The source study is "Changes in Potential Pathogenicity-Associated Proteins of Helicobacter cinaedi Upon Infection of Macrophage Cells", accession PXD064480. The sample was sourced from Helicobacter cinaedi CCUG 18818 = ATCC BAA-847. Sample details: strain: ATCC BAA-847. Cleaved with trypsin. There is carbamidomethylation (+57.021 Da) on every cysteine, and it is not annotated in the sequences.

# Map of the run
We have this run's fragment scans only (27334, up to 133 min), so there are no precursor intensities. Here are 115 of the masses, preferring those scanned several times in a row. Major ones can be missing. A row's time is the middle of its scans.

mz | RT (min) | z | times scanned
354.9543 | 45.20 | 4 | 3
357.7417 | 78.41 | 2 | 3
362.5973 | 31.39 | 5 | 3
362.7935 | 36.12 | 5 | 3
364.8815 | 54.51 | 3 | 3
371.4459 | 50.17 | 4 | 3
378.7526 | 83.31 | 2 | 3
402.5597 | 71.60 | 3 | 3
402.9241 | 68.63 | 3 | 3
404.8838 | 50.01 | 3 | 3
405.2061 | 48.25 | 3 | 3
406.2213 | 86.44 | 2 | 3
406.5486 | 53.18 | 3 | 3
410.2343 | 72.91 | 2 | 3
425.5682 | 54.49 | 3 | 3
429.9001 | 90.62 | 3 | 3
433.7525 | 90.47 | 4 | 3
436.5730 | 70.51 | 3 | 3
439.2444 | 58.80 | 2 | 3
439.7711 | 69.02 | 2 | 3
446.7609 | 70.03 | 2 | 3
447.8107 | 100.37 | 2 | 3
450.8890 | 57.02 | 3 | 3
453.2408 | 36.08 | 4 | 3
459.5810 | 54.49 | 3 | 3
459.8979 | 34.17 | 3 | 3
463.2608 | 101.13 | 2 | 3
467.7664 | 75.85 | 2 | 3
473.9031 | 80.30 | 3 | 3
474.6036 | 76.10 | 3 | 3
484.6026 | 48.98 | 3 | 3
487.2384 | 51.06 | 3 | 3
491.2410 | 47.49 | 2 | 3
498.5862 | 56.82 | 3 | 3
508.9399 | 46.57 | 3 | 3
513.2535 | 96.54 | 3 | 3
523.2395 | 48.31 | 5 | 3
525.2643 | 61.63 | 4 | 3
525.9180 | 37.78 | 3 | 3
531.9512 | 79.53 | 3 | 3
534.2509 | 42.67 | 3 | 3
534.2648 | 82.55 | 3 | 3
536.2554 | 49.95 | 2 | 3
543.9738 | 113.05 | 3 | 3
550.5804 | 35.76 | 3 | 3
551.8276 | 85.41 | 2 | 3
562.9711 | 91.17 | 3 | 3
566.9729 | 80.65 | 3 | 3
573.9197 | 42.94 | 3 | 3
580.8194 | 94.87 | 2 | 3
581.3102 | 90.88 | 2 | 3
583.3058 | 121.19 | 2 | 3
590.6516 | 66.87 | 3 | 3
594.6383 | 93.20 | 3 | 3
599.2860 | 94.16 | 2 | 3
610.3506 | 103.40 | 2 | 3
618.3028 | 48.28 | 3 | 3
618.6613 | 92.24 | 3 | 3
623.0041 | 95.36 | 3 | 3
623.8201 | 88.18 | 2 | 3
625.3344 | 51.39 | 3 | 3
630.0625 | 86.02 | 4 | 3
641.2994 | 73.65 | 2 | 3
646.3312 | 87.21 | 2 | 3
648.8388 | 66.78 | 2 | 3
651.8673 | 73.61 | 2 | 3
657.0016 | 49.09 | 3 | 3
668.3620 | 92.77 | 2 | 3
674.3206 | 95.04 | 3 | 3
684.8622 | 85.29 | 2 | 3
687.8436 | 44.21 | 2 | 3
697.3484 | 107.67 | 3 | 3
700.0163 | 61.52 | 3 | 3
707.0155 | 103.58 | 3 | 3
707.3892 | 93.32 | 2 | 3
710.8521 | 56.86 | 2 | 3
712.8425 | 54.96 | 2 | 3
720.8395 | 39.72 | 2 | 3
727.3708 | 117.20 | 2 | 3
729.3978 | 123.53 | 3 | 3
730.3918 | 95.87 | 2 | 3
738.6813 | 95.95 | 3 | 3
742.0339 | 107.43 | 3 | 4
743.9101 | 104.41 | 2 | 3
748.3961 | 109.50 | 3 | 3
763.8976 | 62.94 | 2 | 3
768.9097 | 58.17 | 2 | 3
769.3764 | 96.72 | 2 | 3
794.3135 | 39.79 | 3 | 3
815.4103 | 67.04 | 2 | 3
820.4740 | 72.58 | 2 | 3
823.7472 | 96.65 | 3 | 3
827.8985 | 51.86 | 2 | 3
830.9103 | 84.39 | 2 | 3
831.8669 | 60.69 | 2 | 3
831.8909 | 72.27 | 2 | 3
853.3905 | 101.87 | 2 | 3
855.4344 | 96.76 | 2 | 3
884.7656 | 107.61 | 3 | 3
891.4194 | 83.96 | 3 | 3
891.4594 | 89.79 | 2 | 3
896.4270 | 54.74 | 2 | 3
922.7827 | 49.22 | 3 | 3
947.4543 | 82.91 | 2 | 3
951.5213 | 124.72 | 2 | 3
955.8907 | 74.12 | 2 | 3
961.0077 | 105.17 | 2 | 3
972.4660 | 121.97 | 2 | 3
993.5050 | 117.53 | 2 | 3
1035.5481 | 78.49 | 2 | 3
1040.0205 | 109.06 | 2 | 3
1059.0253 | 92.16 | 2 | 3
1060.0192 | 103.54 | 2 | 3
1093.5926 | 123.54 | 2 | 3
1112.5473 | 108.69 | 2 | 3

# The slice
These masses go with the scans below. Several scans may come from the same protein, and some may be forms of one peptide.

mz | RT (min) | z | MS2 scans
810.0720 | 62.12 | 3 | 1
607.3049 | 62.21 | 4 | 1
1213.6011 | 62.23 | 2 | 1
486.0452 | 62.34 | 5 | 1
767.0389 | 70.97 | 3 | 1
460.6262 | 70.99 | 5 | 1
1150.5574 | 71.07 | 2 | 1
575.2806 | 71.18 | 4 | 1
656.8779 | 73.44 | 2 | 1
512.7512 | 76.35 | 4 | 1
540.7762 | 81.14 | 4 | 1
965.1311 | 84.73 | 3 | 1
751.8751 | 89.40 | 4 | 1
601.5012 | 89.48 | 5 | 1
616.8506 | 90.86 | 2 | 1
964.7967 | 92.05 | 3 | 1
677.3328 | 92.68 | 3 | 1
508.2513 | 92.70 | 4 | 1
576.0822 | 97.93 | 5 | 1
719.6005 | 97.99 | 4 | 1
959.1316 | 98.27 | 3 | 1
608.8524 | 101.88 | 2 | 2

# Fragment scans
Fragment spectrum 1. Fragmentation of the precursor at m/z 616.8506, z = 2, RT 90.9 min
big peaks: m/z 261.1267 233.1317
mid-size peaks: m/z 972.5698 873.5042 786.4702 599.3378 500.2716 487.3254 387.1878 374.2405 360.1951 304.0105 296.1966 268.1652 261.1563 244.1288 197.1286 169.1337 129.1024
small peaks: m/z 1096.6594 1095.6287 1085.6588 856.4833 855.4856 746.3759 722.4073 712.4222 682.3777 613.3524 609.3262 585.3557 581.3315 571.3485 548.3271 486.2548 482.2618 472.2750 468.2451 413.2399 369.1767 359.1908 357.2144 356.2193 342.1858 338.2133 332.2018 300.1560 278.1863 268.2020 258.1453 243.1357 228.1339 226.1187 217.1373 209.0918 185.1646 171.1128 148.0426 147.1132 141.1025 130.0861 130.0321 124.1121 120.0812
Assignment: M(+15.99)LVSGIEILNK
Estimated probability: 0.99
Other candidates: none found
From: Fructose-1,6-bisphosphate aldolase, class II (fba, A0ABN0BAG8)
Assignments: y1-18 = 129.1024 | y1-17 = 130.0861 | y1 = 147.1132 | internal-GI = 171.1128 | b2-64 = 197.1286 | internal-LN = 228.1339 | a2 = 233.1317 | internal-IE = 243.1357 | y2-17 = 244.1288 | internal-SGI = 258.1453 | b2 = 261.1267 | y2 = 261.1563 | b3-64 = 296.1966 | internal-GIE = 300.1560 | a3 = 332.2018 | b3-18 = 342.1858 | internal-IEI = 356.2193 | y3-17 = 357.2144 | b3 = 360.1951 | y3 = 374.2405 | internal-SGIE = 387.1878 | internal-GIEI = 413.2399 | y4 = 487.3254 | y5-17 = 599.3378 | b7-64 = 682.3777 | y6-17 = 712.4222 | b7 = 746.3759 | y7 = 786.4702 | y8-17 = 856.4833 | y8 = 873.5042 | y9 = 972.5698 | y10 = 1085.6588

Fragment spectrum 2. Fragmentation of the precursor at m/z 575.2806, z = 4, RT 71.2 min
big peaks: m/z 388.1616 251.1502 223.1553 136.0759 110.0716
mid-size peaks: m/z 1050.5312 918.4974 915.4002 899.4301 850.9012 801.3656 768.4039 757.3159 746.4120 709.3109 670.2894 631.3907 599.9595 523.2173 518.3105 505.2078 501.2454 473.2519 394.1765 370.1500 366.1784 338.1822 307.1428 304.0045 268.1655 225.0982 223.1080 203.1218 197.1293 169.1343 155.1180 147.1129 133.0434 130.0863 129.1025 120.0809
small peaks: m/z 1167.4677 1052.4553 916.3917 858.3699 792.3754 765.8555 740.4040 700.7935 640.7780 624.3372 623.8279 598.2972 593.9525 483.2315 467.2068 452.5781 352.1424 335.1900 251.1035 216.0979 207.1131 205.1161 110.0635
Assignment: YSHIPVALHLDHGTSFESCK
Estimated probability: 0.99
Other candidates: none found
From: Fructose-1,6-bisphosphate aldolase, class II (fba, A0ABN0BAG8)
Assignments: imm. H = 110.0716 | imm. F = 120.0809 | y1-18 = 129.1025 | y1-17 = 130.0863 | imm. C(cam) = 133.0434 | imm. Y = 136.0759 | y1 = 147.1129 | internal-PV-28 = 169.1343 | internal-PV = 197.1293 | a2 = 223.1080 | internal-HI-28 = 223.1553 | internal-SH = 225.0982 | b2 = 251.1035 | internal-HI = 251.1502 | internal-PVA = 268.1655 | y2 = 307.1428 | internal-SHI = 338.1822 | internal-HLD = 366.1784 | b3-18 = 370.1500 | b3 = 388.1616 | y3 = 394.1765 | a4 = 473.2519 | b4-18 = 483.2315 | b4 = 501.2454 | y4-18 = 505.2078 | internal-PVALH = 518.3105 | y4 = 523.2173 | b5 = 598.2972 | y16^3+ = 599.9595 | b11^2+ = 623.8279 | internal-PVALHL = 631.3907 | y11^2+ = 640.7780 | y5 = 670.2894 | y12-17^2+ = 700.7935 | y12^2+ = 709.3109 | a7 = 740.4040 | y6 = 757.3159 | y13^2+ = 765.8555 | b7 = 768.4039 | y14-18^2+ = 792.3754 | y14^2+ = 801.3656 | y15^2+ = 850.9012 | y7 = 858.3699 | y16^2+ = 899.4301 | y8 = 915.4002 | y9 = 1052.4553 | y10 = 1167.4677

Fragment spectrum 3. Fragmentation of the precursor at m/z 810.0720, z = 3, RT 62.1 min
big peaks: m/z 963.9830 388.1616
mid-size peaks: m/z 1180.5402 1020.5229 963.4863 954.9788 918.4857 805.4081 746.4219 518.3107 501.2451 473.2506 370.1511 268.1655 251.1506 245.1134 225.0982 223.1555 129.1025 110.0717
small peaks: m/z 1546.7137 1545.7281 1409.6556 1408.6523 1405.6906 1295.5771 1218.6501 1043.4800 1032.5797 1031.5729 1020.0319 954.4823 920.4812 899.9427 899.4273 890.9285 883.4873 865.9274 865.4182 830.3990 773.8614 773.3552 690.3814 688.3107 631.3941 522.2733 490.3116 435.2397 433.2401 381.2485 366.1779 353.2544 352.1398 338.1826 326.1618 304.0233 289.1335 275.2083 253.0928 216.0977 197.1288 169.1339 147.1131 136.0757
Assignment: YSHIPVALHLDHGTSFESCKK as its M+2 isotope
Estimated probability: 0.99
Other candidates: none found
From: Fructose-1,6-bisphosphate aldolase, class II (fba, A0ABN0BAG8)
Assignments: imm. H = 110.0717 | y1-18 = 129.1025 | imm. Y = 136.0757 | y1 = 147.1131 | internal-PV-28 = 169.1339 | internal-PV = 197.1288 | internal-HI-28 = 223.1555 | internal-SH = 225.0982 | internal-HI = 251.1506 | internal-DH = 253.0928 | internal-PVA = 268.1655 | y2 = 275.2083 | internal-CK = 289.1335 | y5^2+ = 326.1618 | internal-SHI = 338.1826 | internal-HLD = 366.1779 | b3-18 = 370.1511 | internal-IPVA = 381.2485 | b3 = 388.1616 | y3 = 435.2397 | a4 = 473.2506 | b4 = 501.2451 | internal-PVALH = 518.3107 | y4 = 522.2733 | internal-PVALHL = 631.3941 | y13^2+ = 773.3552 | y13^2+ 13C = 773.8614 | y15^2+ = 865.4182 | y15^2+ 13C = 865.9274 | y17-18^2+ = 954.4823 | y17-17^2+ = 954.9788 | y17^2+ = 963.4863 | y17^2+ 13C = 963.9830 | y18^2+ = 1020.0319 | y9 = 1043.4800 | y10 = 1180.5402 | y11 = 1295.5771 | y12 = 1408.6523 | y12 13C = 1409.6556 | y13 = 1545.7281

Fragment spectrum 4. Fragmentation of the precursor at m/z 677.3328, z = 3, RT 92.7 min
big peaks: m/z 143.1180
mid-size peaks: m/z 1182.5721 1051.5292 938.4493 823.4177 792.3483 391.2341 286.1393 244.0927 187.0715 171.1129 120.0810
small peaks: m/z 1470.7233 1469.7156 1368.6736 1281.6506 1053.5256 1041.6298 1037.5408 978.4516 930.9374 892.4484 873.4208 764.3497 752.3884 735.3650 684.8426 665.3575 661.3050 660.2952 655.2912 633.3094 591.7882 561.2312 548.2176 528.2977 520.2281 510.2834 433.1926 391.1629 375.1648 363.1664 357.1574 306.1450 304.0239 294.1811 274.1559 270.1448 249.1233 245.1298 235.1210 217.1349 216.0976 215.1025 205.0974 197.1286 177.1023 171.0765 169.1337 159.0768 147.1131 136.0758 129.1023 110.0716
Assignment: AVDAGFTSVMIDASHHPFK
Estimated probability: 0.99
Other candidates: none found
From: Fructose-1,6-bisphosphate aldolase, class II (fba, A0ABN0BAG8)
Assignments: imm. H = 110.0716 | imm. F = 120.0810 | y1-18 = 129.1023 | a2 = 143.1180 | y1 = 147.1131 | internal-AS = 159.0768 | b2 = 171.1129 | internal-GF-28 = 177.1023 | internal-DA = 187.0715 | internal-GF = 205.0974 | internal-VD = 215.1025 | internal-MI-28 = 217.1349 | internal-HP = 235.1210 | internal-DAG = 244.0927 | internal-MI = 245.1298 | internal-FT = 249.1233 | b3 = 286.1393 | y2 = 294.1811 | internal-GFT = 306.1450 | internal-DAGF = 391.1629 | y3 = 391.2341 | internal-ASHH = 433.1926 | y4-18 = 510.2834 | y4 = 528.2977 | y10^2+ = 591.7882 | y5 = 665.3575 | y12^2+ = 684.8426 | y13^2+ = 735.3650 | y6 = 752.3884 | y7 = 823.4177 | y8 = 938.4493 | y9 = 1051.5292 | y10 = 1182.5721 | y11 = 1281.6506 | y12 = 1368.6736 | y13 = 1469.7156 | y13 13C = 1470.7233

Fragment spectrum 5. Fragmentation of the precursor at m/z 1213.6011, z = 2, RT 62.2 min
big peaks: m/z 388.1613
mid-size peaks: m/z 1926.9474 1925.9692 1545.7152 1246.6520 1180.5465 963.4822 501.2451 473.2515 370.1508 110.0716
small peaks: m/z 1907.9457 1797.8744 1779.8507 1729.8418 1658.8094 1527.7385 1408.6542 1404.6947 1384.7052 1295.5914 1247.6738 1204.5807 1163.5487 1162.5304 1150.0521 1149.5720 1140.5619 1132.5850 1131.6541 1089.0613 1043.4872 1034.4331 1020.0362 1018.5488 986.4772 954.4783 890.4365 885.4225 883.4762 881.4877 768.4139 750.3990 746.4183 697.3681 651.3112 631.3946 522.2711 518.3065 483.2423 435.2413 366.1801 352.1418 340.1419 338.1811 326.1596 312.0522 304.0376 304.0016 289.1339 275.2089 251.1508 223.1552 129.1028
Relative to scan 2, the neutral mass is about 128.09 Da heavier. Shared peaks include that scan's b3, b4 and b7. Shifted by that mass: that scan's y1 to 275.2089 (y2 here), y2 to 435.2413 (y3 here), y3 to 522.2711 (y4 here), y4 to 651.3112 (y5 here), y6 to 885.4225 (y7 here).
Assignment: YSHIPVALHLDHGTSFESCKK
Estimated probability: 0.99
Other candidates: none found
From: Fructose-1,6-bisphosphate aldolase, class II (fba, A0ABN0BAG8)
Assignments: imm. H = 110.0716 | y1-18 = 129.1028 | internal-HI-28 = 223.1552 | internal-HI = 251.1508 | y2 = 275.2089 | internal-CK = 289.1339 | internal-SHI = 338.1811 | internal-HLD = 366.1801 | b3-18 = 370.1508 | b3 = 388.1613 | y3 = 435.2413 | a4 = 473.2515 | b4-18 = 483.2423 | b4 = 501.2451 | y4 = 522.2711 | internal-PVALHL = 631.3946 | y5 = 651.3112 | b6 = 697.3681 | b7-18 = 750.3990 | b7 = 768.4139 | b8 = 881.4877 | y7 = 885.4225 | y17-18^2+ = 954.4783 | y17^2+ = 963.4822 | y8 = 986.4772 | b9 = 1018.5488 | y18^2+ = 1020.0362 | y9 = 1043.4872 | b20^2+ = 1140.5619 | y10-18 = 1162.5304 | y10 = 1180.5465 | precursor-18^2+ = 1204.5807 | b11 = 1246.6520 | y11 = 1295.5914 | y12 = 1408.6542 | y13 = 1545.7152 | y14 = 1658.8094 | y15 = 1729.8418 | y17-18 = 1907.9457 | y17 = 1925.9692

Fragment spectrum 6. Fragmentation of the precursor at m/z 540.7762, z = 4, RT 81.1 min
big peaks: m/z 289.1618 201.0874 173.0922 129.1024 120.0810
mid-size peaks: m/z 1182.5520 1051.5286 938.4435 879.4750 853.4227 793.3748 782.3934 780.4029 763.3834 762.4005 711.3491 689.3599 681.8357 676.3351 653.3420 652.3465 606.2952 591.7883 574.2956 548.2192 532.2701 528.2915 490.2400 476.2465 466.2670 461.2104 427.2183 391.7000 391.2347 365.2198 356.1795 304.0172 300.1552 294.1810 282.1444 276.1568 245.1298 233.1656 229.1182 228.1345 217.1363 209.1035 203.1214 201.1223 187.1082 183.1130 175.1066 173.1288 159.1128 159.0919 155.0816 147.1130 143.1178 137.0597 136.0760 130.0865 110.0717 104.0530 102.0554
Assignment: KAVDAGFTSVMIDASHHPFK as its M+2 isotope
Estimated probability: 0.90
Other candidates: none found
From: Fructose-1,6-bisphosphate aldolase, class II (fba, A0ABN0BAG8)
Assignments: imm. M = 104.0530 | imm. H = 110.0717 | imm. F = 120.0810 | y1-18 = 129.1024 | y1-17 = 130.0865 | y1 = 147.1130 | b2-17 = 183.1130 | y2 = 294.1810 | internal-IDA = 300.1552 | y3 = 391.2347 | y8-17^2+ = 461.2104 | y4 = 528.2915 | y10^2+ = 591.7883 | b7 = 689.3599 | y8 = 938.4435 | y9 = 1051.5286

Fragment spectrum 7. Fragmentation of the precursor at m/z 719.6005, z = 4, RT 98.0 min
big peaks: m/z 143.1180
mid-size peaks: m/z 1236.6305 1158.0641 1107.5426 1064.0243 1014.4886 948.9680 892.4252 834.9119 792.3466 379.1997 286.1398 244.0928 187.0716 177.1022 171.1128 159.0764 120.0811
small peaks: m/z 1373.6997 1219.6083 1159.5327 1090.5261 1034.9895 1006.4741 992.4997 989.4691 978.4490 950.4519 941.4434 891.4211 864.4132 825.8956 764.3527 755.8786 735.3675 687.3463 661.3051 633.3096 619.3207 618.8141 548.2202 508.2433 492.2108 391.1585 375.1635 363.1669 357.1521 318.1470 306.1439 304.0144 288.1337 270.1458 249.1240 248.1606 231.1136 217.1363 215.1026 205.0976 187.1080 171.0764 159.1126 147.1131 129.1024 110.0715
Relative to scan 4, the neutral mass is about 845.40 Da heavier. Shared peaks include scan 4's b2, b3 and y1. Moved by the same mass, divided by the ion's charge: scan 4's y3 to 1236.6305 (y10 here), y4 to 1373.6997 (y11 here), y10^2+ to 1014.4886 (y17^2+ here), y12^2+ to 1107.5426 (y19^2+ here), y13^2+ to 1158.0641 (y20^2+ here).
Assignment: AVDAGFTSVMIDASHHPFKENLEMTK
Estimated probability: 0.99
Other candidates: none found
From: Fructose-1,6-bisphosphate aldolase, class II (fba, A0ABN0BAG8)
Assignments: imm. H = 110.0715 | imm. F = 120.0811 | y1-18 = 129.1024 | a2 = 143.1180 | y1 = 147.1131 | internal-AS = 159.0764 | internal-SV-28 = 159.1126 | b2 = 171.1128 | internal-GF-28 = 177.1022 | internal-DA = 187.0716 | internal-SV = 187.1080 | internal-GF = 205.0976 | internal-VD = 215.1026 | internal-FT-18 = 231.1136 | internal-EN = 244.0928 | y2 = 248.1606 | internal-FT = 249.1240 | b3 = 286.1398 | internal-GFT-18 = 288.1337 | internal-GFT = 306.1439 | internal-SVM = 318.1470 | y3 = 379.1997 | internal-DAGF = 391.1585 | y4 = 508.2433 | y10^2+ = 618.8141 | y10^2+ 13C = 619.3207 | y11^2+ = 687.3463 | y6 = 735.3675 | y12^2+ = 755.8786 | y14^2+ = 834.9119 | y7 = 864.4132 | y15^2+ = 892.4252 | y16^2+ = 948.9680 | y8 = 992.4997 | y17^2+ = 1014.4886 | y18^2+ = 1064.0243 | y19^2+ = 1107.5426 | y20^2+ = 1158.0641 | y10-17 = 1219.6083 | y10 = 1236.6305 | y11 = 1373.6997

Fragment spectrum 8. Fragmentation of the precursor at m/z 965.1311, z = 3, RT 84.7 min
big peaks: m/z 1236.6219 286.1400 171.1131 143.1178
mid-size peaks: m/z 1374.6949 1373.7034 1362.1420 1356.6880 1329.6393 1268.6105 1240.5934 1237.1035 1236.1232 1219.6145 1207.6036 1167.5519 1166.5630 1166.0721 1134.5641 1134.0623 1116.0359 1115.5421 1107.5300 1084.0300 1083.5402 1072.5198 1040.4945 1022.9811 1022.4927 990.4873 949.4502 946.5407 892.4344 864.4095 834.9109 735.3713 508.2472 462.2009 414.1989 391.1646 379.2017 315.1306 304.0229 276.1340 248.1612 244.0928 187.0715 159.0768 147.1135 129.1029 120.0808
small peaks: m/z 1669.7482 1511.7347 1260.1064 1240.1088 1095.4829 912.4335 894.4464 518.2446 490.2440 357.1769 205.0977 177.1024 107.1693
Assignment: AVDAGFTSVM(+15.99)IDASHHPFKENLEMTK as its M+2 isotope
Estimated probability: 0.99
Other candidates: none found
From: Fructose-1,6-bisphosphate aldolase, class II (fba, A0ABN0BAG8)
Assignments: imm. F = 120.0808 | y1-18 = 129.1029 | a2 = 143.1178 | y1 = 147.1135 | internal-AS = 159.0768 | b2 = 171.1131 | internal-GF-28 = 177.1024 | internal-DA = 187.0715 | internal-GF = 205.0977 | internal-EN = 244.0928 | y2 = 248.1612 | internal-AGF = 276.1340 | b3 = 286.1400 | b4 = 357.1769 | y3 = 379.2017 | internal-DAGF = 391.1646 | b5 = 414.1989 | y4 = 508.2472 | y6 = 735.3713 | y14^2+ = 834.9109 | y7 = 864.4095 | y15^2+ = 892.4344 | y17-64^2+ = 990.4873 | y17^2+ = 1022.4927 | y19-64^2+ = 1083.5402 | y19^2+ = 1115.5421 | y19^2+ 13C = 1116.0359 | y20-64^2+ = 1134.0623 | y20-64^2+ 13C = 1134.5641 | y20^2+ = 1166.0721 | y10-17 = 1219.6145 | y10 = 1236.6219 | y11-17 = 1356.6880 | y11 = 1373.7034 | y11 13C = 1374.6949

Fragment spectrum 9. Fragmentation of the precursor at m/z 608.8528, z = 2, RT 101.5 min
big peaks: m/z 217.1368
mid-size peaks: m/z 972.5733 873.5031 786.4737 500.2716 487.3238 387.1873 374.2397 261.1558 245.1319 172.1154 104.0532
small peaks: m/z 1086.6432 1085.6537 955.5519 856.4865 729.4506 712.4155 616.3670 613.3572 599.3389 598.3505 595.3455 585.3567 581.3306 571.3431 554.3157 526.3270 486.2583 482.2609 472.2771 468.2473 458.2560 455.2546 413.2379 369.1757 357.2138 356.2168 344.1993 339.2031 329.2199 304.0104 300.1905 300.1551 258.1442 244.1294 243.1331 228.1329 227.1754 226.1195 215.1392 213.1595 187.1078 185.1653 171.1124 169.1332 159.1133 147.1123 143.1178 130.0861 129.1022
Against scan 1, the neutral mass is about 16.00 Da lighter. Recurring here: scan 1's y1, y2, y3, y4, y7, y8, y9 and y10. Moved by the same mass: that scan's b2 to 245.1319, b3 to 344.1993.
Assignment: MLVSGIEILNK
Estimated probability: 0.99
Other candidates: none found
From: Fructose-1,6-bisphosphate aldolase, class II (fba, A0ABN0BAG8)
Assignments: imm. M = 104.0532 | y1-18 = 129.1022 | y1-17 = 130.0861 | internal-GI-28 = 143.1178 | y1 = 147.1123 | internal-VS-28 = 159.1133 | internal-GI = 171.1124 | internal-LV-28 = 185.1653 | internal-VS = 187.1078 | internal-LV = 213.1595 | internal-IE-28 = 215.1392 | a2 = 217.1368 | internal-IL = 227.1754 | internal-LN = 228.1329 | internal-IE = 243.1331 | y2-17 = 244.1294 | b2 = 245.1319 | internal-SGI = 258.1442 | y2 = 261.1558 | internal-GIE = 300.1551 | internal-LVS = 300.1905 | b3 = 344.1993 | internal-IEI = 356.2168 | y3-17 = 357.2138 | y3 = 374.2397 | internal-SGIE = 387.1873 | internal-GIEI = 413.2379 | y4 = 487.3238 | y5-18 = 598.3505 | y5-17 = 599.3389 | y5 = 616.3670 | y6 = 729.4506 | y7 = 786.4737 | y8 = 873.5031 | y9-17 = 955.5519 | y9 = 972.5733 | y10 = 1085.6537

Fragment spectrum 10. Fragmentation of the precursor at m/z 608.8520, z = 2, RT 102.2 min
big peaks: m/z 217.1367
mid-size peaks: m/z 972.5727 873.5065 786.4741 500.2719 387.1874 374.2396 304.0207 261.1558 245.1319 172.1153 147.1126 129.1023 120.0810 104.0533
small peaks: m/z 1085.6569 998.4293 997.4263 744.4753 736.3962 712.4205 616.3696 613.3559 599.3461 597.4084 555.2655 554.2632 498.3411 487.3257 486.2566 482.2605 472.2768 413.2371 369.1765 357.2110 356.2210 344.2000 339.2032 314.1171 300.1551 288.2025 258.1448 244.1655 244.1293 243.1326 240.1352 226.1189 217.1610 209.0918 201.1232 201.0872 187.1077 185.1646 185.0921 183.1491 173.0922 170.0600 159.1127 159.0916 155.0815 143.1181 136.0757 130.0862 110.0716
Same precursor as scan 9. Recurring here: that scan's y2, y3, y4, y5, y7, y8, y9 and y10.
Assignment: MLVSGIEILNK
Estimated probability: 0.99
Other candidates: none found
From: Fructose-1,6-bisphosphate aldolase, class II (fba, A0ABN0BAG8)
Assignments: imm. M = 104.0533 | y1-18 = 129.1023 | y1-17 = 130.0862 | y1 = 147.1126 | internal-VS-28 = 159.1127 | internal-VS = 187.1077 | a2 = 217.1367 | internal-SGI-18 = 240.1352 | internal-IE = 243.1326 | y2-17 = 244.1293 | b2 = 245.1319 | internal-SGI = 258.1448 | y2 = 261.1558 | internal-GIE = 300.1551 | b3 = 344.2000 | y6-18^2+ = 356.2210 | y3-17 = 357.2110 | y3 = 374.2396 | internal-SGIE = 387.1874 | internal-GIEI = 413.2371 | y4 = 487.3257 | y5-17 = 599.3461 | y5 = 616.3696 | y6-17 = 712.4205 | y7 = 786.4741 | y8 = 873.5065 | y9 = 972.5727 | y10 = 1085.6569

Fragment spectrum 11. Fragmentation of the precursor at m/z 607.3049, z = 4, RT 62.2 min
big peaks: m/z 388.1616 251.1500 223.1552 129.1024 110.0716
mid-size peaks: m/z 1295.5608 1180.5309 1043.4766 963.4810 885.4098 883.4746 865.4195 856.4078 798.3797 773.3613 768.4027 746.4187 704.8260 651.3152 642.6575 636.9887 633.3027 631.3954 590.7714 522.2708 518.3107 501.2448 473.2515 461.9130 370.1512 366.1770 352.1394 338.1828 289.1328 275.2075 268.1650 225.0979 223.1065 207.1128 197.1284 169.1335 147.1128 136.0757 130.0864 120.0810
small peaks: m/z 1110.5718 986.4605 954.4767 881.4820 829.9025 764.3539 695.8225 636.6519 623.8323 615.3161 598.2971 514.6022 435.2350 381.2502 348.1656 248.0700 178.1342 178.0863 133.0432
Same neutral mass as scan 5, at another charge and at about the same time. Recurring here: that scan's y3, y4, y5, y7, y8, y9, y10 and y17^2+.
Assignment: YSHIPVALHLDHGTSFESCKK
Estimated probability: 0.99
Other candidates: none found
From: Fructose-1,6-bisphosphate aldolase, class II (fba, A0ABN0BAG8)
Assignments: imm. H = 110.0716 | imm. F = 120.0810 | y1-18 = 129.1024 | y1-17 = 130.0864 | imm. C(cam) = 133.0432 | imm. Y = 136.0757 | y1 = 147.1128 | internal-PV-28 = 169.1335 | internal-PV = 197.1284 | a2 = 223.1065 | internal-HI-28 = 223.1552 | internal-SH = 225.0979 | internal-SC = 248.0700 | internal-HI = 251.1500 | internal-PVA = 268.1650 | y2 = 275.2075 | internal-CK = 289.1328 | internal-SHI = 338.1828 | internal-HLD = 366.1770 | b3-18 = 370.1512 | internal-IPVA = 381.2502 | b3 = 388.1616 | y3 = 435.2350 | b12^3+ = 461.9130 | a4 = 473.2515 | b4 = 501.2448 | b14^3+ = 514.6022 | internal-PVALH = 518.3107 | y4 = 522.2708 | y10^2+ = 590.7714 | b5 = 598.2971 | b11^2+ = 623.8323 | internal-PVALHL = 631.3954 | y5-18 = 633.3027 | y17^3+ = 642.6575 | y5 = 651.3152 | y12-18^2+ = 695.8225 | y12^2+ = 704.8260 | y13-18^2+ = 764.3539 | b7 = 768.4027 | y13^2+ = 773.3613 | y6 = 798.3797 | y14^2+ = 829.9025 | y15-18^2+ = 856.4078 | y15^2+ = 865.4195 | b8 = 881.4820 | y7 = 885.4098 | y17-18^2+ = 954.4767 | y17^2+ = 963.4810 | y8 = 986.4605 | y9 = 1043.4766 | y10 = 1180.5309 | y11 = 1295.5608

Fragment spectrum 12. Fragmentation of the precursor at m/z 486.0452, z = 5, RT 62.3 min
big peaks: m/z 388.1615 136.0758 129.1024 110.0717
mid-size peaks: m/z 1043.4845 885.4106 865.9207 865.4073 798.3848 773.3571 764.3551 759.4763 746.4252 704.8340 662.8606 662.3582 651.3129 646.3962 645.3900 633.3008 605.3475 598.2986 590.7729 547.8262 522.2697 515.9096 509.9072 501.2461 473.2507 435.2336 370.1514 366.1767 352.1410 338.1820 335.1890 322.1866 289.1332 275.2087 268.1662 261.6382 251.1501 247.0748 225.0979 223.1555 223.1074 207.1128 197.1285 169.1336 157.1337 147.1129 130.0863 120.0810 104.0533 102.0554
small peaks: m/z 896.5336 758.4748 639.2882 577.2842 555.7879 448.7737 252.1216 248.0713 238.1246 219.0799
The same neutral mass as scan 11, in a different charge state and at about the same time. Recurring here: scan 11's y5, y6, y7, y9, y10^2+, y12^2+, y13^2+ and y15^2+.
Assignment: YSHIPVALHLDHGTSFESCKK
Estimated probability: 0.99
Other candidates: none found
From: Fructose-1,6-bisphosphate aldolase, class II (fba, A0ABN0BAG8)
Assignments: imm. E = 102.0554 | imm. H = 110.0717 | imm. F = 120.0810 | y1-18 = 129.1024 | y1-17 = 130.0863 | imm. Y = 136.0758 | y1 = 147.1129 | internal-PV-28 = 169.1336 | internal-PV = 197.1285 | a2 = 223.1074 | internal-HI-28 = 223.1555 | internal-SH = 225.0979 | internal-SC = 248.0713 | internal-HI = 251.1501 | y4^2+ = 261.6382 | internal-PVA = 268.1662 | y2 = 275.2087 | internal-CK = 289.1332 | internal-ALH = 322.1866 | internal-SHI = 338.1820 | internal-HLD = 366.1767 | b3-18 = 370.1514 | b3 = 388.1615 | y3 = 435.2336 | a4 = 473.2507 | b4 = 501.2461 | y13^3+ = 515.9096 | y4 = 522.2697 | y15^3+ = 577.2842 | y10^2+ = 590.7729 | b5 = 598.2986 | y5-18 = 633.3008 | y11-18^2+ = 639.2882 | y5 = 651.3129 | y12^2+ = 704.8340 | y13-18^2+ = 764.3551 | y13^2+ = 773.3571 | y6 = 798.3848 | y15^2+ = 865.4073 | y7 = 885.4106 | y9 = 1043.4845

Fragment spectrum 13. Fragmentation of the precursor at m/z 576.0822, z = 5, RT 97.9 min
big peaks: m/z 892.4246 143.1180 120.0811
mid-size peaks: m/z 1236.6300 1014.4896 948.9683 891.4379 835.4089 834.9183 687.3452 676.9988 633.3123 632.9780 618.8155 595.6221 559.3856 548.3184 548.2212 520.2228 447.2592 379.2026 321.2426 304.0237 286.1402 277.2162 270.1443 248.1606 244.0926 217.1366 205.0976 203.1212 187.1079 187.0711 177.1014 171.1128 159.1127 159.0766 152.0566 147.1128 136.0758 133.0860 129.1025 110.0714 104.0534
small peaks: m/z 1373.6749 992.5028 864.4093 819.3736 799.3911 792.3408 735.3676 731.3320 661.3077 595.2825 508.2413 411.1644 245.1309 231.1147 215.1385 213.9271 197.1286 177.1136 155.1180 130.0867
Assignment: AVDAGFTSVMIDASHHPFKENLEMTK as its M+1 isotope
Estimated probability: 0.99
Other candidates: none found
From: Fructose-1,6-bisphosphate aldolase, class II (fba, A0ABN0BAG8)
Assignments: imm. M = 104.0534 | imm. H = 110.0714 | imm. F = 120.0811 | y1-18 = 129.1025 | y1-17 = 130.0867 | a2 = 143.1180 | y1 = 147.1128 | internal-AS = 159.0766 | internal-SV-28 = 159.1127 | b2 = 171.1128 | internal-GF-28 = 177.1014 | internal-DA = 187.0711 | internal-SV = 187.1079 | internal-VM-28 = 203.1212 | internal-GF = 205.0976 | internal-MI-28 = 217.1366 | internal-VM = 231.1147 | internal-EN = 244.0926 | internal-MI = 245.1309 | y2 = 248.1606 | b3 = 286.1402 | y3 = 379.2026 | internal-DASH = 411.1644 | y4 = 508.2413 | y15^3+ = 595.2825 | y15^3+ 13C = 595.6221 | y10^2+ = 618.8155 | y16^3+ = 632.9780 | y16^3+ 13C = 633.3123 | y11^2+ = 687.3452 | b8-18 = 731.3320 | y6 = 735.3676 | y13^2+ = 799.3911 | y14^2+ = 834.9183 | y7 = 864.4093 | y15^2+ = 892.4246 | y16^2+ = 948.9683 | y8 = 992.5028 | y17^2+ = 1014.4896 | y10 = 1236.6300 | y11 = 1373.6749

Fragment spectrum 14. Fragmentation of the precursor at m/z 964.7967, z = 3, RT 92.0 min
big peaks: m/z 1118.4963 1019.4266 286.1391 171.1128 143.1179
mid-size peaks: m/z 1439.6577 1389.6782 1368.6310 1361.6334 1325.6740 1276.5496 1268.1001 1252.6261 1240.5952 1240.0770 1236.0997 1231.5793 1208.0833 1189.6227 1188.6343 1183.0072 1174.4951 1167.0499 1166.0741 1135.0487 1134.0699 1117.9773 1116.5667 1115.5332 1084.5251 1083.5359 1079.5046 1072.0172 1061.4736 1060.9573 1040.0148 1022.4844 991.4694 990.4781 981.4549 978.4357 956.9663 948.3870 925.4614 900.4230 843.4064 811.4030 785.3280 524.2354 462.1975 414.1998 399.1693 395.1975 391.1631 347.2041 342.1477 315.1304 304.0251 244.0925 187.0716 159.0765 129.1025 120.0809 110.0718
Assignment: AVDAGFTSVMIDASHHPFKENLEM(+15.99)TK as its M+1 isotope
Estimated probability: 0.99
Other candidates: none found
From: Fructose-1,6-bisphosphate aldolase, class II (fba, A0ABN0BAG8)
Assignments: imm. H = 110.0718 | imm. F = 120.0809 | y1-18 = 129.1025 | a2 = 143.1179 | internal-AS = 159.0765 | b2 = 171.1128 | internal-DA = 187.0716 | internal-EN = 244.0925 | b3 = 286.1391 | internal-DAGF = 391.1631 | y3 = 395.1975 | b5 = 414.1998 | y4 = 524.2354 | y15^2+ = 900.4230 | y16^2+ = 956.9663 | y8-17 = 991.4694 | y17^2+ = 1022.4844 | y18-64^2+ = 1040.0148 | y18^2+ = 1072.0172 | y19-64^2+ = 1083.5359 | y19^2+ = 1115.5332 | y22-64^2+ = 1236.0997 | b23-18^2+ = 1240.0770 | b23-17^2+ = 1240.5952 | y10 = 1252.6261 | y22^2+ = 1268.1001 | y11 = 1389.6782

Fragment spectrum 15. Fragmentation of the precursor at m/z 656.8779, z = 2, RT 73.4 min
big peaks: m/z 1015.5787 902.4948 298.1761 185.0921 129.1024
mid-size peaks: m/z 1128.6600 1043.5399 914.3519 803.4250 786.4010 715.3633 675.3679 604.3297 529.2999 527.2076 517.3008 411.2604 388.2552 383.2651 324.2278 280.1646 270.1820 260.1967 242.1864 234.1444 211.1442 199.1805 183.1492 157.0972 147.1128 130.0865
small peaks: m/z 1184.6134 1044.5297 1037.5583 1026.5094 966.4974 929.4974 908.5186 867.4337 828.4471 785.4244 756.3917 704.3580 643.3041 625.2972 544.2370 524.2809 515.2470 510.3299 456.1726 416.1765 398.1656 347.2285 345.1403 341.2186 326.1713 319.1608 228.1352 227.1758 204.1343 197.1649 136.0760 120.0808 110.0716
Assignment: SPIIVQASEGAIK
Estimated probability: 0.99
Other candidates: none found
From: Fructose-1,6-bisphosphate aldolase, class II (fba, A0ABN0BAG8)
Assignments: y1-18 = 129.1024 | y1-17 = 130.0865 | y1 = 147.1128 | a2 = 157.0972 | internal-PI-28 = 183.1492 | b2 = 185.0921 | internal-II-28 = 199.1805 | internal-PI = 211.1442 | internal-II = 227.1758 | internal-VQ = 228.1352 | y2-18 = 242.1864 | y2 = 260.1967 | a3 = 270.1820 | b3-18 = 280.1646 | b3 = 298.1761 | internal-PII = 324.2278 | internal-IVQ = 341.2186 | internal-ASEG = 345.1403 | a4 = 383.2651 | y4 = 388.2552 | b4 = 411.2604 | internal-QASE = 416.1765 | b5 = 510.3299 | y5 = 517.3008 | y6 = 604.3297 | y7 = 675.3679 | y8-17 = 786.4010 | y8 = 803.4250 | y9 = 902.4948 | y10 = 1015.5787 | y11 = 1128.6600
Probable second peptide in the scan: KFEGEIYVLSK, charge 2, m/z 656.86; its peaks: y2 = 234.1444 | y3 = 347.2285 | b6 = 704.3580 | b8 = 966.4974 | y9 = 1037.5583 | y10 = 1184.6134

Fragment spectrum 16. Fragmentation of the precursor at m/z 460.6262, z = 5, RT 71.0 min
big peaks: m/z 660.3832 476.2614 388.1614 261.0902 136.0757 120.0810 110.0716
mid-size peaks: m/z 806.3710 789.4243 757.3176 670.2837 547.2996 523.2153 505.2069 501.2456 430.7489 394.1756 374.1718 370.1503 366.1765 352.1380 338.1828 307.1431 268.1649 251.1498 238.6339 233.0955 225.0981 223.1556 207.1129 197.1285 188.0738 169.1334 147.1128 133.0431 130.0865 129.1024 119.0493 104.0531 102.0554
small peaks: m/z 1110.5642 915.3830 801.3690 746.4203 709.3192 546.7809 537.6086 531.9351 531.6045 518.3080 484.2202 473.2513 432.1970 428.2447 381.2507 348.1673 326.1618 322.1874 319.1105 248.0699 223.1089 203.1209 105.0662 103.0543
Assignment: YSHIPVALHLDHGTSFESCK as its M+1 isotope
Estimated probability: 0.99
Other candidates: none found
From: Fructose-1,6-bisphosphate aldolase, class II (fba, A0ABN0BAG8)
Assignments: imm. E = 102.0554 | imm. H = 110.0716 | imm. F = 120.0810 | y1-18 = 129.1024 | y1-17 = 130.0865 | imm. C(cam) = 133.0431 | imm. Y = 136.0757 | y1 = 147.1128 | internal-PV-28 = 169.1334 | internal-PV = 197.1285 | a2 = 223.1089 | internal-HI-28 = 223.1556 | internal-SH = 225.0981 | internal-SC = 248.0699 | internal-HI = 251.1498 | internal-PVA = 268.1649 | y2 = 307.1431 | internal-ALH = 322.1874 | internal-SHI = 338.1828 | internal-HLD = 366.1765 | b3-18 = 370.1503 | internal-IPVA = 381.2507 | b3 = 388.1614 | y3 = 394.1756 | a4 = 473.2513 | b4 = 501.2456 | y4-18 = 505.2069 | internal-PVALH = 518.3080 | y4 = 523.2153 | y5 = 670.2837 | y6 = 757.3176 | y14^2+ = 801.3690 | y8 = 915.3830

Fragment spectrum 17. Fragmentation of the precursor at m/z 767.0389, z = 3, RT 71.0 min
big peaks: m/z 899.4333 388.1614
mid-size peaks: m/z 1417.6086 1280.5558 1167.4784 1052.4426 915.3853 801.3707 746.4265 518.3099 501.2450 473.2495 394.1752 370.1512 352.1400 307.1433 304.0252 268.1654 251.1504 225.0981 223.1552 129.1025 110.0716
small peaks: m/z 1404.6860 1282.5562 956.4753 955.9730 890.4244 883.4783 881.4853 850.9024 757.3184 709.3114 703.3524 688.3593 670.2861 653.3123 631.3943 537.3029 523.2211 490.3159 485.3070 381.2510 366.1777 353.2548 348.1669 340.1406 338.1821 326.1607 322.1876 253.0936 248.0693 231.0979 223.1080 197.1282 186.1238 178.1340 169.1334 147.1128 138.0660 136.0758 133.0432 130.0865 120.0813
Assignment: YSHIPVALHLDHGTSFESCK as its M+1 isotope
Estimated probability: 0.99
Other candidates: none found
From: Fructose-1,6-bisphosphate aldolase, class II (fba, A0ABN0BAG8)
Assignments: imm. H = 110.0716 | imm. F = 120.0813 | y1-18 = 129.1025 | y1-17 = 130.0865 | imm. C(cam) = 133.0432 | imm. Y = 136.0758 | y1 = 147.1128 | internal-PV-28 = 169.1334 | internal-PV = 197.1282 | a2 = 223.1080 | internal-HI-28 = 223.1552 | internal-SH = 225.0981 | internal-SC = 248.0693 | internal-HI = 251.1504 | internal-DH = 253.0936 | internal-PVA = 268.1654 | y2 = 307.1433 | internal-ALH = 322.1876 | internal-SHI = 338.1821 | internal-HLD = 366.1777 | b3-18 = 370.1512 | internal-IPVA = 381.2510 | b3 = 388.1614 | y3 = 394.1752 | a4 = 473.2495 | b4 = 501.2450 | internal-PVALH = 518.3099 | y4 = 523.2211 | internal-PVALHL = 631.3943 | y5 = 670.2861 | y12^2+ = 709.3114 | y6 = 757.3184 | y14^2+ = 801.3707 | y15^2+ = 850.9024 | b8 = 881.4853 | y16-18^2+ = 890.4244 | y16^2+ = 899.4333 | y8 = 915.3853 | y17^2+ = 955.9730 | y17^2+ 13C = 956.4753 | y9 = 1052.4426 | y10 = 1167.4784 | y11 = 1280.5558 | y12 = 1417.6086

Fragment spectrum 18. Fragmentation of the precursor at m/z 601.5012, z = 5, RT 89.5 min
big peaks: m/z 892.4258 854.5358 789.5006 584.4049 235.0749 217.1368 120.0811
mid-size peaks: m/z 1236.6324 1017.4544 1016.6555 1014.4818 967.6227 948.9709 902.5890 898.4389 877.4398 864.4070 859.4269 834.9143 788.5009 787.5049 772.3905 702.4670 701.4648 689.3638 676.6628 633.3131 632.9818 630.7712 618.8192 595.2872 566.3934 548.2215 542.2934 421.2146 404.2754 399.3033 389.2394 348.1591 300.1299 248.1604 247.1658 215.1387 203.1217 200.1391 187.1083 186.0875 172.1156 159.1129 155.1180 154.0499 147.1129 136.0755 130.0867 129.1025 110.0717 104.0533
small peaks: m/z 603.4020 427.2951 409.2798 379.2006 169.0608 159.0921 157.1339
Against scan 7, the neutral mass is about 128.10 Da heavier. Recurring here: that scan's y3, y7, y10, y10^2+, y14^2+, y15^2+, y16^2+ and y17^2+.
Assignment: KAVDAGFTSVMIDASHHPFKENLEMTK
Estimated probability: 0.98
Other candidates: none found
From: Fructose-1,6-bisphosphate aldolase, class II (fba, A0ABN0BAG8)
Assignments: imm. M = 104.0533 | imm. H = 110.0717 | imm. F = 120.0811 | y1-18 = 129.1025 | y1-17 = 130.0867 | y1 = 147.1129 | b2 = 200.1391 | y2 = 248.1604 | y3 = 379.2006 | b6 = 542.2934 | y15^3+ = 595.2872 | y10^2+ = 618.8192 | y16^3+ = 632.9818 | y16^3+ 13C = 633.3131 | y17^3+ = 676.6628 | b7 = 689.3638 | y14^2+ = 834.9143 | b9-18 = 859.4269 | y7 = 864.4070 | b9 = 877.4398 | y15^2+ = 892.4258 | y16^2+ = 948.9709 | y17^2+ = 1014.4818 | y10 = 1236.6324

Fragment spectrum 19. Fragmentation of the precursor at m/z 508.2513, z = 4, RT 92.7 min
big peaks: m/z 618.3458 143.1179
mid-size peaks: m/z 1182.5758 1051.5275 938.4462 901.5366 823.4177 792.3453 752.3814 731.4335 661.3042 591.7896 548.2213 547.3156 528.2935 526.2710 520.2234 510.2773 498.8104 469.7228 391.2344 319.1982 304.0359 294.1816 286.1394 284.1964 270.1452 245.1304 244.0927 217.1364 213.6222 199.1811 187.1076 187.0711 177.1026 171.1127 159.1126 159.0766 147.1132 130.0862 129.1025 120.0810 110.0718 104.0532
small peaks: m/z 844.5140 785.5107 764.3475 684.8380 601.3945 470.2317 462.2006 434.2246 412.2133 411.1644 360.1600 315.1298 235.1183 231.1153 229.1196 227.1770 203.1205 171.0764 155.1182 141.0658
Same neutral mass as scan 4, at another charge and at about the same time. Recurring here: scan 4's y4, y6, y7, y8, y9, y10, y10^2+ and y12^2+.
Assignment: AVDAGFTSVMIDASHHPFK
Estimated probability: 0.99
Other candidates: none found
From: Fructose-1,6-bisphosphate aldolase, class II (fba, A0ABN0BAG8)
Assignments: imm. M = 104.0532 | imm. H = 110.0718 | imm. F = 120.0810 | y1-18 = 129.1025 | y1-17 = 130.0862 | internal-AS-18 = 141.0658 | a2 = 143.1179 | y1 = 147.1132 | internal-AS = 159.0766 | internal-SV-28 = 159.1126 | b2 = 171.1127 | internal-DA = 187.0711 | internal-SV = 187.1076 | internal-VM-28 = 203.1205 | internal-MI-28 = 217.1364 | internal-ID = 229.1196 | internal-VM = 231.1153 | internal-HP = 235.1183 | internal-DAG = 244.0927 | internal-MI = 245.1304 | b3 = 286.1394 | y2 = 294.1816 | internal-MID = 360.1600 | y3 = 391.2344 | internal-DASH = 411.1644 | y7^2+ = 412.2133 | y8^2+ = 469.7228 | y9^2+ = 526.2710 | y4 = 528.2935 | y10^2+ = 591.7896 | y12^2+ = 684.8380 | y6 = 752.3814 | y7 = 823.4177 | y8 = 938.4462 | y9 = 1051.5275 | y10 = 1182.5758

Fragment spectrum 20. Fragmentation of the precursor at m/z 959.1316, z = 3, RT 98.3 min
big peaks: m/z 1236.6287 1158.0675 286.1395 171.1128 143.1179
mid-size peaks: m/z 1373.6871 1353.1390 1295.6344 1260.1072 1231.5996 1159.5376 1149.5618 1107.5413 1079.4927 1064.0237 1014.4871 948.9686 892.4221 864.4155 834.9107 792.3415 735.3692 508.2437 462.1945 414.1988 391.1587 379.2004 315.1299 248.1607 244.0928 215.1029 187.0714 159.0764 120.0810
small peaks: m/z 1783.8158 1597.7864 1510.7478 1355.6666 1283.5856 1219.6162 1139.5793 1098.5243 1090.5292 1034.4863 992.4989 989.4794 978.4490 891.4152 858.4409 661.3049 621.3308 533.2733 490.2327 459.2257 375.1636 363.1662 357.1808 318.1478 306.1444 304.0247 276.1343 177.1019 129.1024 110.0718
Same neutral mass as scan 7, at another charge and at about the same time. Recurring here: that scan's y11, y14^2+, y15^2+, y16^2+, y17^2+, y18^2+, y19^2+ and y20^2+.
Assignment: AVDAGFTSVMIDASHHPFKENLEMTK
Estimated probability: 0.99
Other candidates: none found
From: Fructose-1,6-bisphosphate aldolase, class II (fba, A0ABN0BAG8)
Assignments: imm. H = 110.0718 | imm. F = 120.0810 | y1-18 = 129.1024 | a2 = 143.1179 | internal-AS = 159.0764 | b2 = 171.1128 | internal-DA = 187.0714 | internal-VD = 215.1029 | internal-EN = 244.0928 | y2 = 248.1607 | internal-AGF = 276.1343 | b3 = 286.1395 | internal-GFT = 306.1444 | internal-SVM = 318.1478 | b4 = 357.1808 | y3 = 379.2004 | internal-DAGF = 391.1587 | b5 = 414.1988 | internal-VMID = 459.2257 | y4-18 = 490.2327 | y4 = 508.2437 | y5 = 621.3308 | y6 = 735.3692 | y14^2+ = 834.9107 | y7 = 864.4155 | y15^2+ = 892.4221 | y16^2+ = 948.9686 | y8 = 992.4989 | y17^2+ = 1014.4871 | y18^2+ = 1064.0237 | y19-18^2+ = 1098.5243 | y19^2+ = 1107.5413 | y9 = 1139.5793 | y20-17^2+ = 1149.5618 | y20^2+ = 1158.0675 | y10-17 = 1219.6162 | y21^2+ = 1231.5996 | y10 = 1236.6287 | y22^2+ = 1260.1072 | y23^2+ = 1295.6344 | y24^2+ = 1353.1390 | y11-18 = 1355.6666 | y11 = 1373.6871 | y12 = 1510.7478 | y13 = 1597.7864

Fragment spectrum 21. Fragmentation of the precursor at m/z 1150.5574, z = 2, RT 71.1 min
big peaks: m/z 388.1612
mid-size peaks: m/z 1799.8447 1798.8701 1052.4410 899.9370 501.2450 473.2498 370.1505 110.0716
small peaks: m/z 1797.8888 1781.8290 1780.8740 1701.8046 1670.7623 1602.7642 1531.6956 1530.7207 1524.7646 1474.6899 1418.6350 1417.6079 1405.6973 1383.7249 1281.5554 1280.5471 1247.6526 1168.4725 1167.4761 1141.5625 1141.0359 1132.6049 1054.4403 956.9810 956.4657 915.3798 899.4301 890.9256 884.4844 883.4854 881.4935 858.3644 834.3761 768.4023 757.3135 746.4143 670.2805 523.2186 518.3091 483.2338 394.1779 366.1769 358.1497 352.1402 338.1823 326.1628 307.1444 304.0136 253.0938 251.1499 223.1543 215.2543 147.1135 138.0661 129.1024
Assignment: YSHIPVALHLDHGTSFESCK as its M+2 isotope
Estimated probability: 0.99
Other candidates: none found
From: Fructose-1,6-bisphosphate aldolase, class II (fba, A0ABN0BAG8)
Assignments: imm. H = 110.0716 | y1-18 = 129.1024 | y1 = 147.1135 | internal-HI-28 = 223.1543 | internal-HI = 251.1499 | internal-DH = 253.0938 | y2 = 307.1444 | internal-SHI = 338.1823 | internal-HLD = 366.1769 | b3-18 = 370.1505 | b3 = 388.1612 | y3 = 394.1779 | a4 = 473.2498 | b4-18 = 483.2338 | b4 = 501.2450 | internal-PVALH = 518.3091 | y4 = 523.2186 | y5 = 670.2805 | y6 = 757.3135 | b7 = 768.4023 | y7 = 858.3644 | b8 = 881.4935 | y16-17^2+ = 890.9256 | y16^2+ = 899.4301 | y16^2+ 13C = 899.9370 | y8 = 915.3798 | y9 = 1052.4410 | precursor-17^2+ = 1141.0359 | y10 = 1167.4761 | y10 13C = 1168.4725 | y11 = 1280.5471 | y11 13C = 1281.5554 | b12 = 1383.7249 | y12 = 1417.6079 | y13 = 1530.7207 | y16 = 1797.8888

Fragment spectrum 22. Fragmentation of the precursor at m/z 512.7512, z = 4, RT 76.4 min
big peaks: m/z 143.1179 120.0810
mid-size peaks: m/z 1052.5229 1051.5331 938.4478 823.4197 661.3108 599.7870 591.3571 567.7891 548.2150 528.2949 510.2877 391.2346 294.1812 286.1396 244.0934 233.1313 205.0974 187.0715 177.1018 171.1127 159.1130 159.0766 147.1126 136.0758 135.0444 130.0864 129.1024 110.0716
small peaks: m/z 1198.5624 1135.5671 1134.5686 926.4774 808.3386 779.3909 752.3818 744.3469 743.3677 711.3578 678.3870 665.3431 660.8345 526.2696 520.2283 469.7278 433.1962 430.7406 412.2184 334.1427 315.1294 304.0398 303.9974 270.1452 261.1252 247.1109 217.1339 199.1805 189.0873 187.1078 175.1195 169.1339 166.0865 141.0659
Assignment: AVDAGFTSVM(+15.99)IDASHHPFK as its M+2 isotope
Estimated probability: 0.99
Other candidates: none found
From: Fructose-1,6-bisphosphate aldolase, class II (fba, A0ABN0BAG8)
Assignments: imm. H = 110.0716 | imm. F = 120.0810 | y1-18 = 129.1024 | y1-17 = 130.0864 | internal-AS-18 = 141.0659 | a2 = 143.1179 | y1 = 147.1126 | internal-AS = 159.0766 | internal-SV-28 = 159.1130 | b2 = 171.1127 | internal-GF-28 = 177.1018 | internal-DA = 187.0715 | internal-SV = 187.1078 | internal-TS = 189.0873 | internal-GF = 205.0974 | internal-M(+15.99)I-28 = 233.1313 | internal-DAG = 244.0934 | internal-VM(+15.99) = 247.1109 | internal-M(+15.99)I = 261.1252 | b3 = 286.1396 | y2 = 294.1812 | internal-SVM(+15.99) = 334.1427 | y3 = 391.2346 | y7^2+ = 412.2184 | internal-ASHH = 433.1962 | y8^2+ = 469.7278 | y9^2+ = 526.2696 | y4 = 528.2949 | y10-64^2+ = 567.7891 | y10^2+ = 599.7870 | y13-64^2+ = 711.3578 | y13^2+ = 743.3677 | y6 = 752.3818 | y7 = 823.4197 | y8 = 938.4478 | y9 = 1051.5331 | y10-64 = 1134.5686 | y10-64 13C = 1135.5671 | y10 = 1198.5624

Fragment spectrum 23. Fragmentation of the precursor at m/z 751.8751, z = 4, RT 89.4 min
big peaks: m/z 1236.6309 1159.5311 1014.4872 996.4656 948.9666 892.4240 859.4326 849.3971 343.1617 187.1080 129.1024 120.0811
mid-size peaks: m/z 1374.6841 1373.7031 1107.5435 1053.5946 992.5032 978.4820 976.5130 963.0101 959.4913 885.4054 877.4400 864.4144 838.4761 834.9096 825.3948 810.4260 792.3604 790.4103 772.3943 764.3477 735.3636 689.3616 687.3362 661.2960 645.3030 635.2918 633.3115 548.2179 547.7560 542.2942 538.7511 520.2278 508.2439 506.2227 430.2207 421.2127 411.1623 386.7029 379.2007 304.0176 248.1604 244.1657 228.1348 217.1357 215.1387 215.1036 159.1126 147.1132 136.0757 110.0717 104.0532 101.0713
Assignment: KAVDAGFTSVMIDASHHPFKENLEMTK as its M+1 isotope
Estimated probability: 0.99
Other candidates: none found
From: Fructose-1,6-bisphosphate aldolase, class II (fba, A0ABN0BAG8)
Assignments: imm. M = 104.0532 | imm. H = 110.0717 | imm. F = 120.0811 | y1-18 = 129.1024 | y1 = 147.1132 | internal-SV-28 = 159.1126 | internal-SV = 187.1080 | internal-VD = 215.1036 | internal-NL = 228.1348 | y2 = 248.1604 | internal-VDAG = 343.1617 | y3 = 379.2007 | b8-18^2+ = 386.7029 | internal-DASH = 411.1623 | b9-18^2+ = 430.2207 | y4 = 508.2439 | b6 = 542.2942 | b7 = 689.3616 | y6 = 735.3636 | b8-18 = 772.3943 | b8 = 790.4103 | y14^2+ = 834.9096 | b9-18 = 859.4326 | y7 = 864.4144 | b9 = 877.4400 | y15^2+ = 892.4240 | y16^2+ = 948.9666 | b10-17 = 959.4913 | b10 = 976.5130 | y8 = 992.5032 | y17^2+ = 1014.4872 | b11 = 1107.5435 | y10 = 1236.6309

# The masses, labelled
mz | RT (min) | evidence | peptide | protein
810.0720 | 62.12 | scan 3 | YSHIPVALHLDHGTSFESCKK as its M+2 isotope | fba
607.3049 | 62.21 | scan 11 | YSHIPVALHLDHGTSFESCKK | fba
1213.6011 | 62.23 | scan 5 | YSHIPVALHLDHGTSFESCKK | fba
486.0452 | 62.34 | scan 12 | YSHIPVALHLDHGTSFESCKK | fba
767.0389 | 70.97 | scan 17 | YSHIPVALHLDHGTSFESCK as its M+1 isotope | fba
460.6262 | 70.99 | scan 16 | YSHIPVALHLDHGTSFESCK as its M+1 isotope | fba
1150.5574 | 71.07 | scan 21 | YSHIPVALHLDHGTSFESCK as its M+2 isotope | fba
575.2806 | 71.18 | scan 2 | YSHIPVALHLDHGTSFESCK | fba
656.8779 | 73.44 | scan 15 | SPIIVQASEGAIK | fba
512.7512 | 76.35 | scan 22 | AVDAGFTSVM(+15.99)IDASHHPFK as its M+2 isotope | fba
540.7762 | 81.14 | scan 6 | KAVDAGFTSVMIDASHHPFK as its M+2 isotope | fba
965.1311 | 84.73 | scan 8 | AVDAGFTSVM(+15.99)IDASHHPFKENLEMTK as its M+2 isotope | fba
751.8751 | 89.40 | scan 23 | KAVDAGFTSVMIDASHHPFKENLEMTK as its M+1 isotope | fba
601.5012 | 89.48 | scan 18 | KAVDAGFTSVMIDASHHPFKENLEMTK | fba
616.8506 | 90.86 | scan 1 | M(+15.99)LVSGIEILNK | fba
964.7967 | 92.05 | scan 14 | AVDAGFTSVMIDASHHPFKENLEM(+15.99)TK as its M+1 isotope | fba
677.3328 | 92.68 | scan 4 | AVDAGFTSVMIDASHHPFK | fba
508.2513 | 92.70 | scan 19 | AVDAGFTSVMIDASHHPFK | fba
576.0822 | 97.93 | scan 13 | AVDAGFTSVMIDASHHPFKENLEMTK as its M+1 isotope | fba
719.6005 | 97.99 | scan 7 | AVDAGFTSVMIDASHHPFKENLEMTK | fba
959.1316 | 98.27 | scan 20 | AVDAGFTSVMIDASHHPFKENLEMTK | fba
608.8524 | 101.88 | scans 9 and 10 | MLVSGIEILNK | fba

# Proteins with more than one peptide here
- Scans 1, 2, 3, 4, 5, 6, 7, 8, 9, 10, 11, 12, 13, 14, 15, 16, 17, 18, 19, 20, 21, 22 and 23: 8 peptides of Fructose-1,6-bisphosphate aldolase, class II (fba, A0ABN0BAG8). These scans cover residues 1-11, 42-54 and 72-118 of its 307 residues.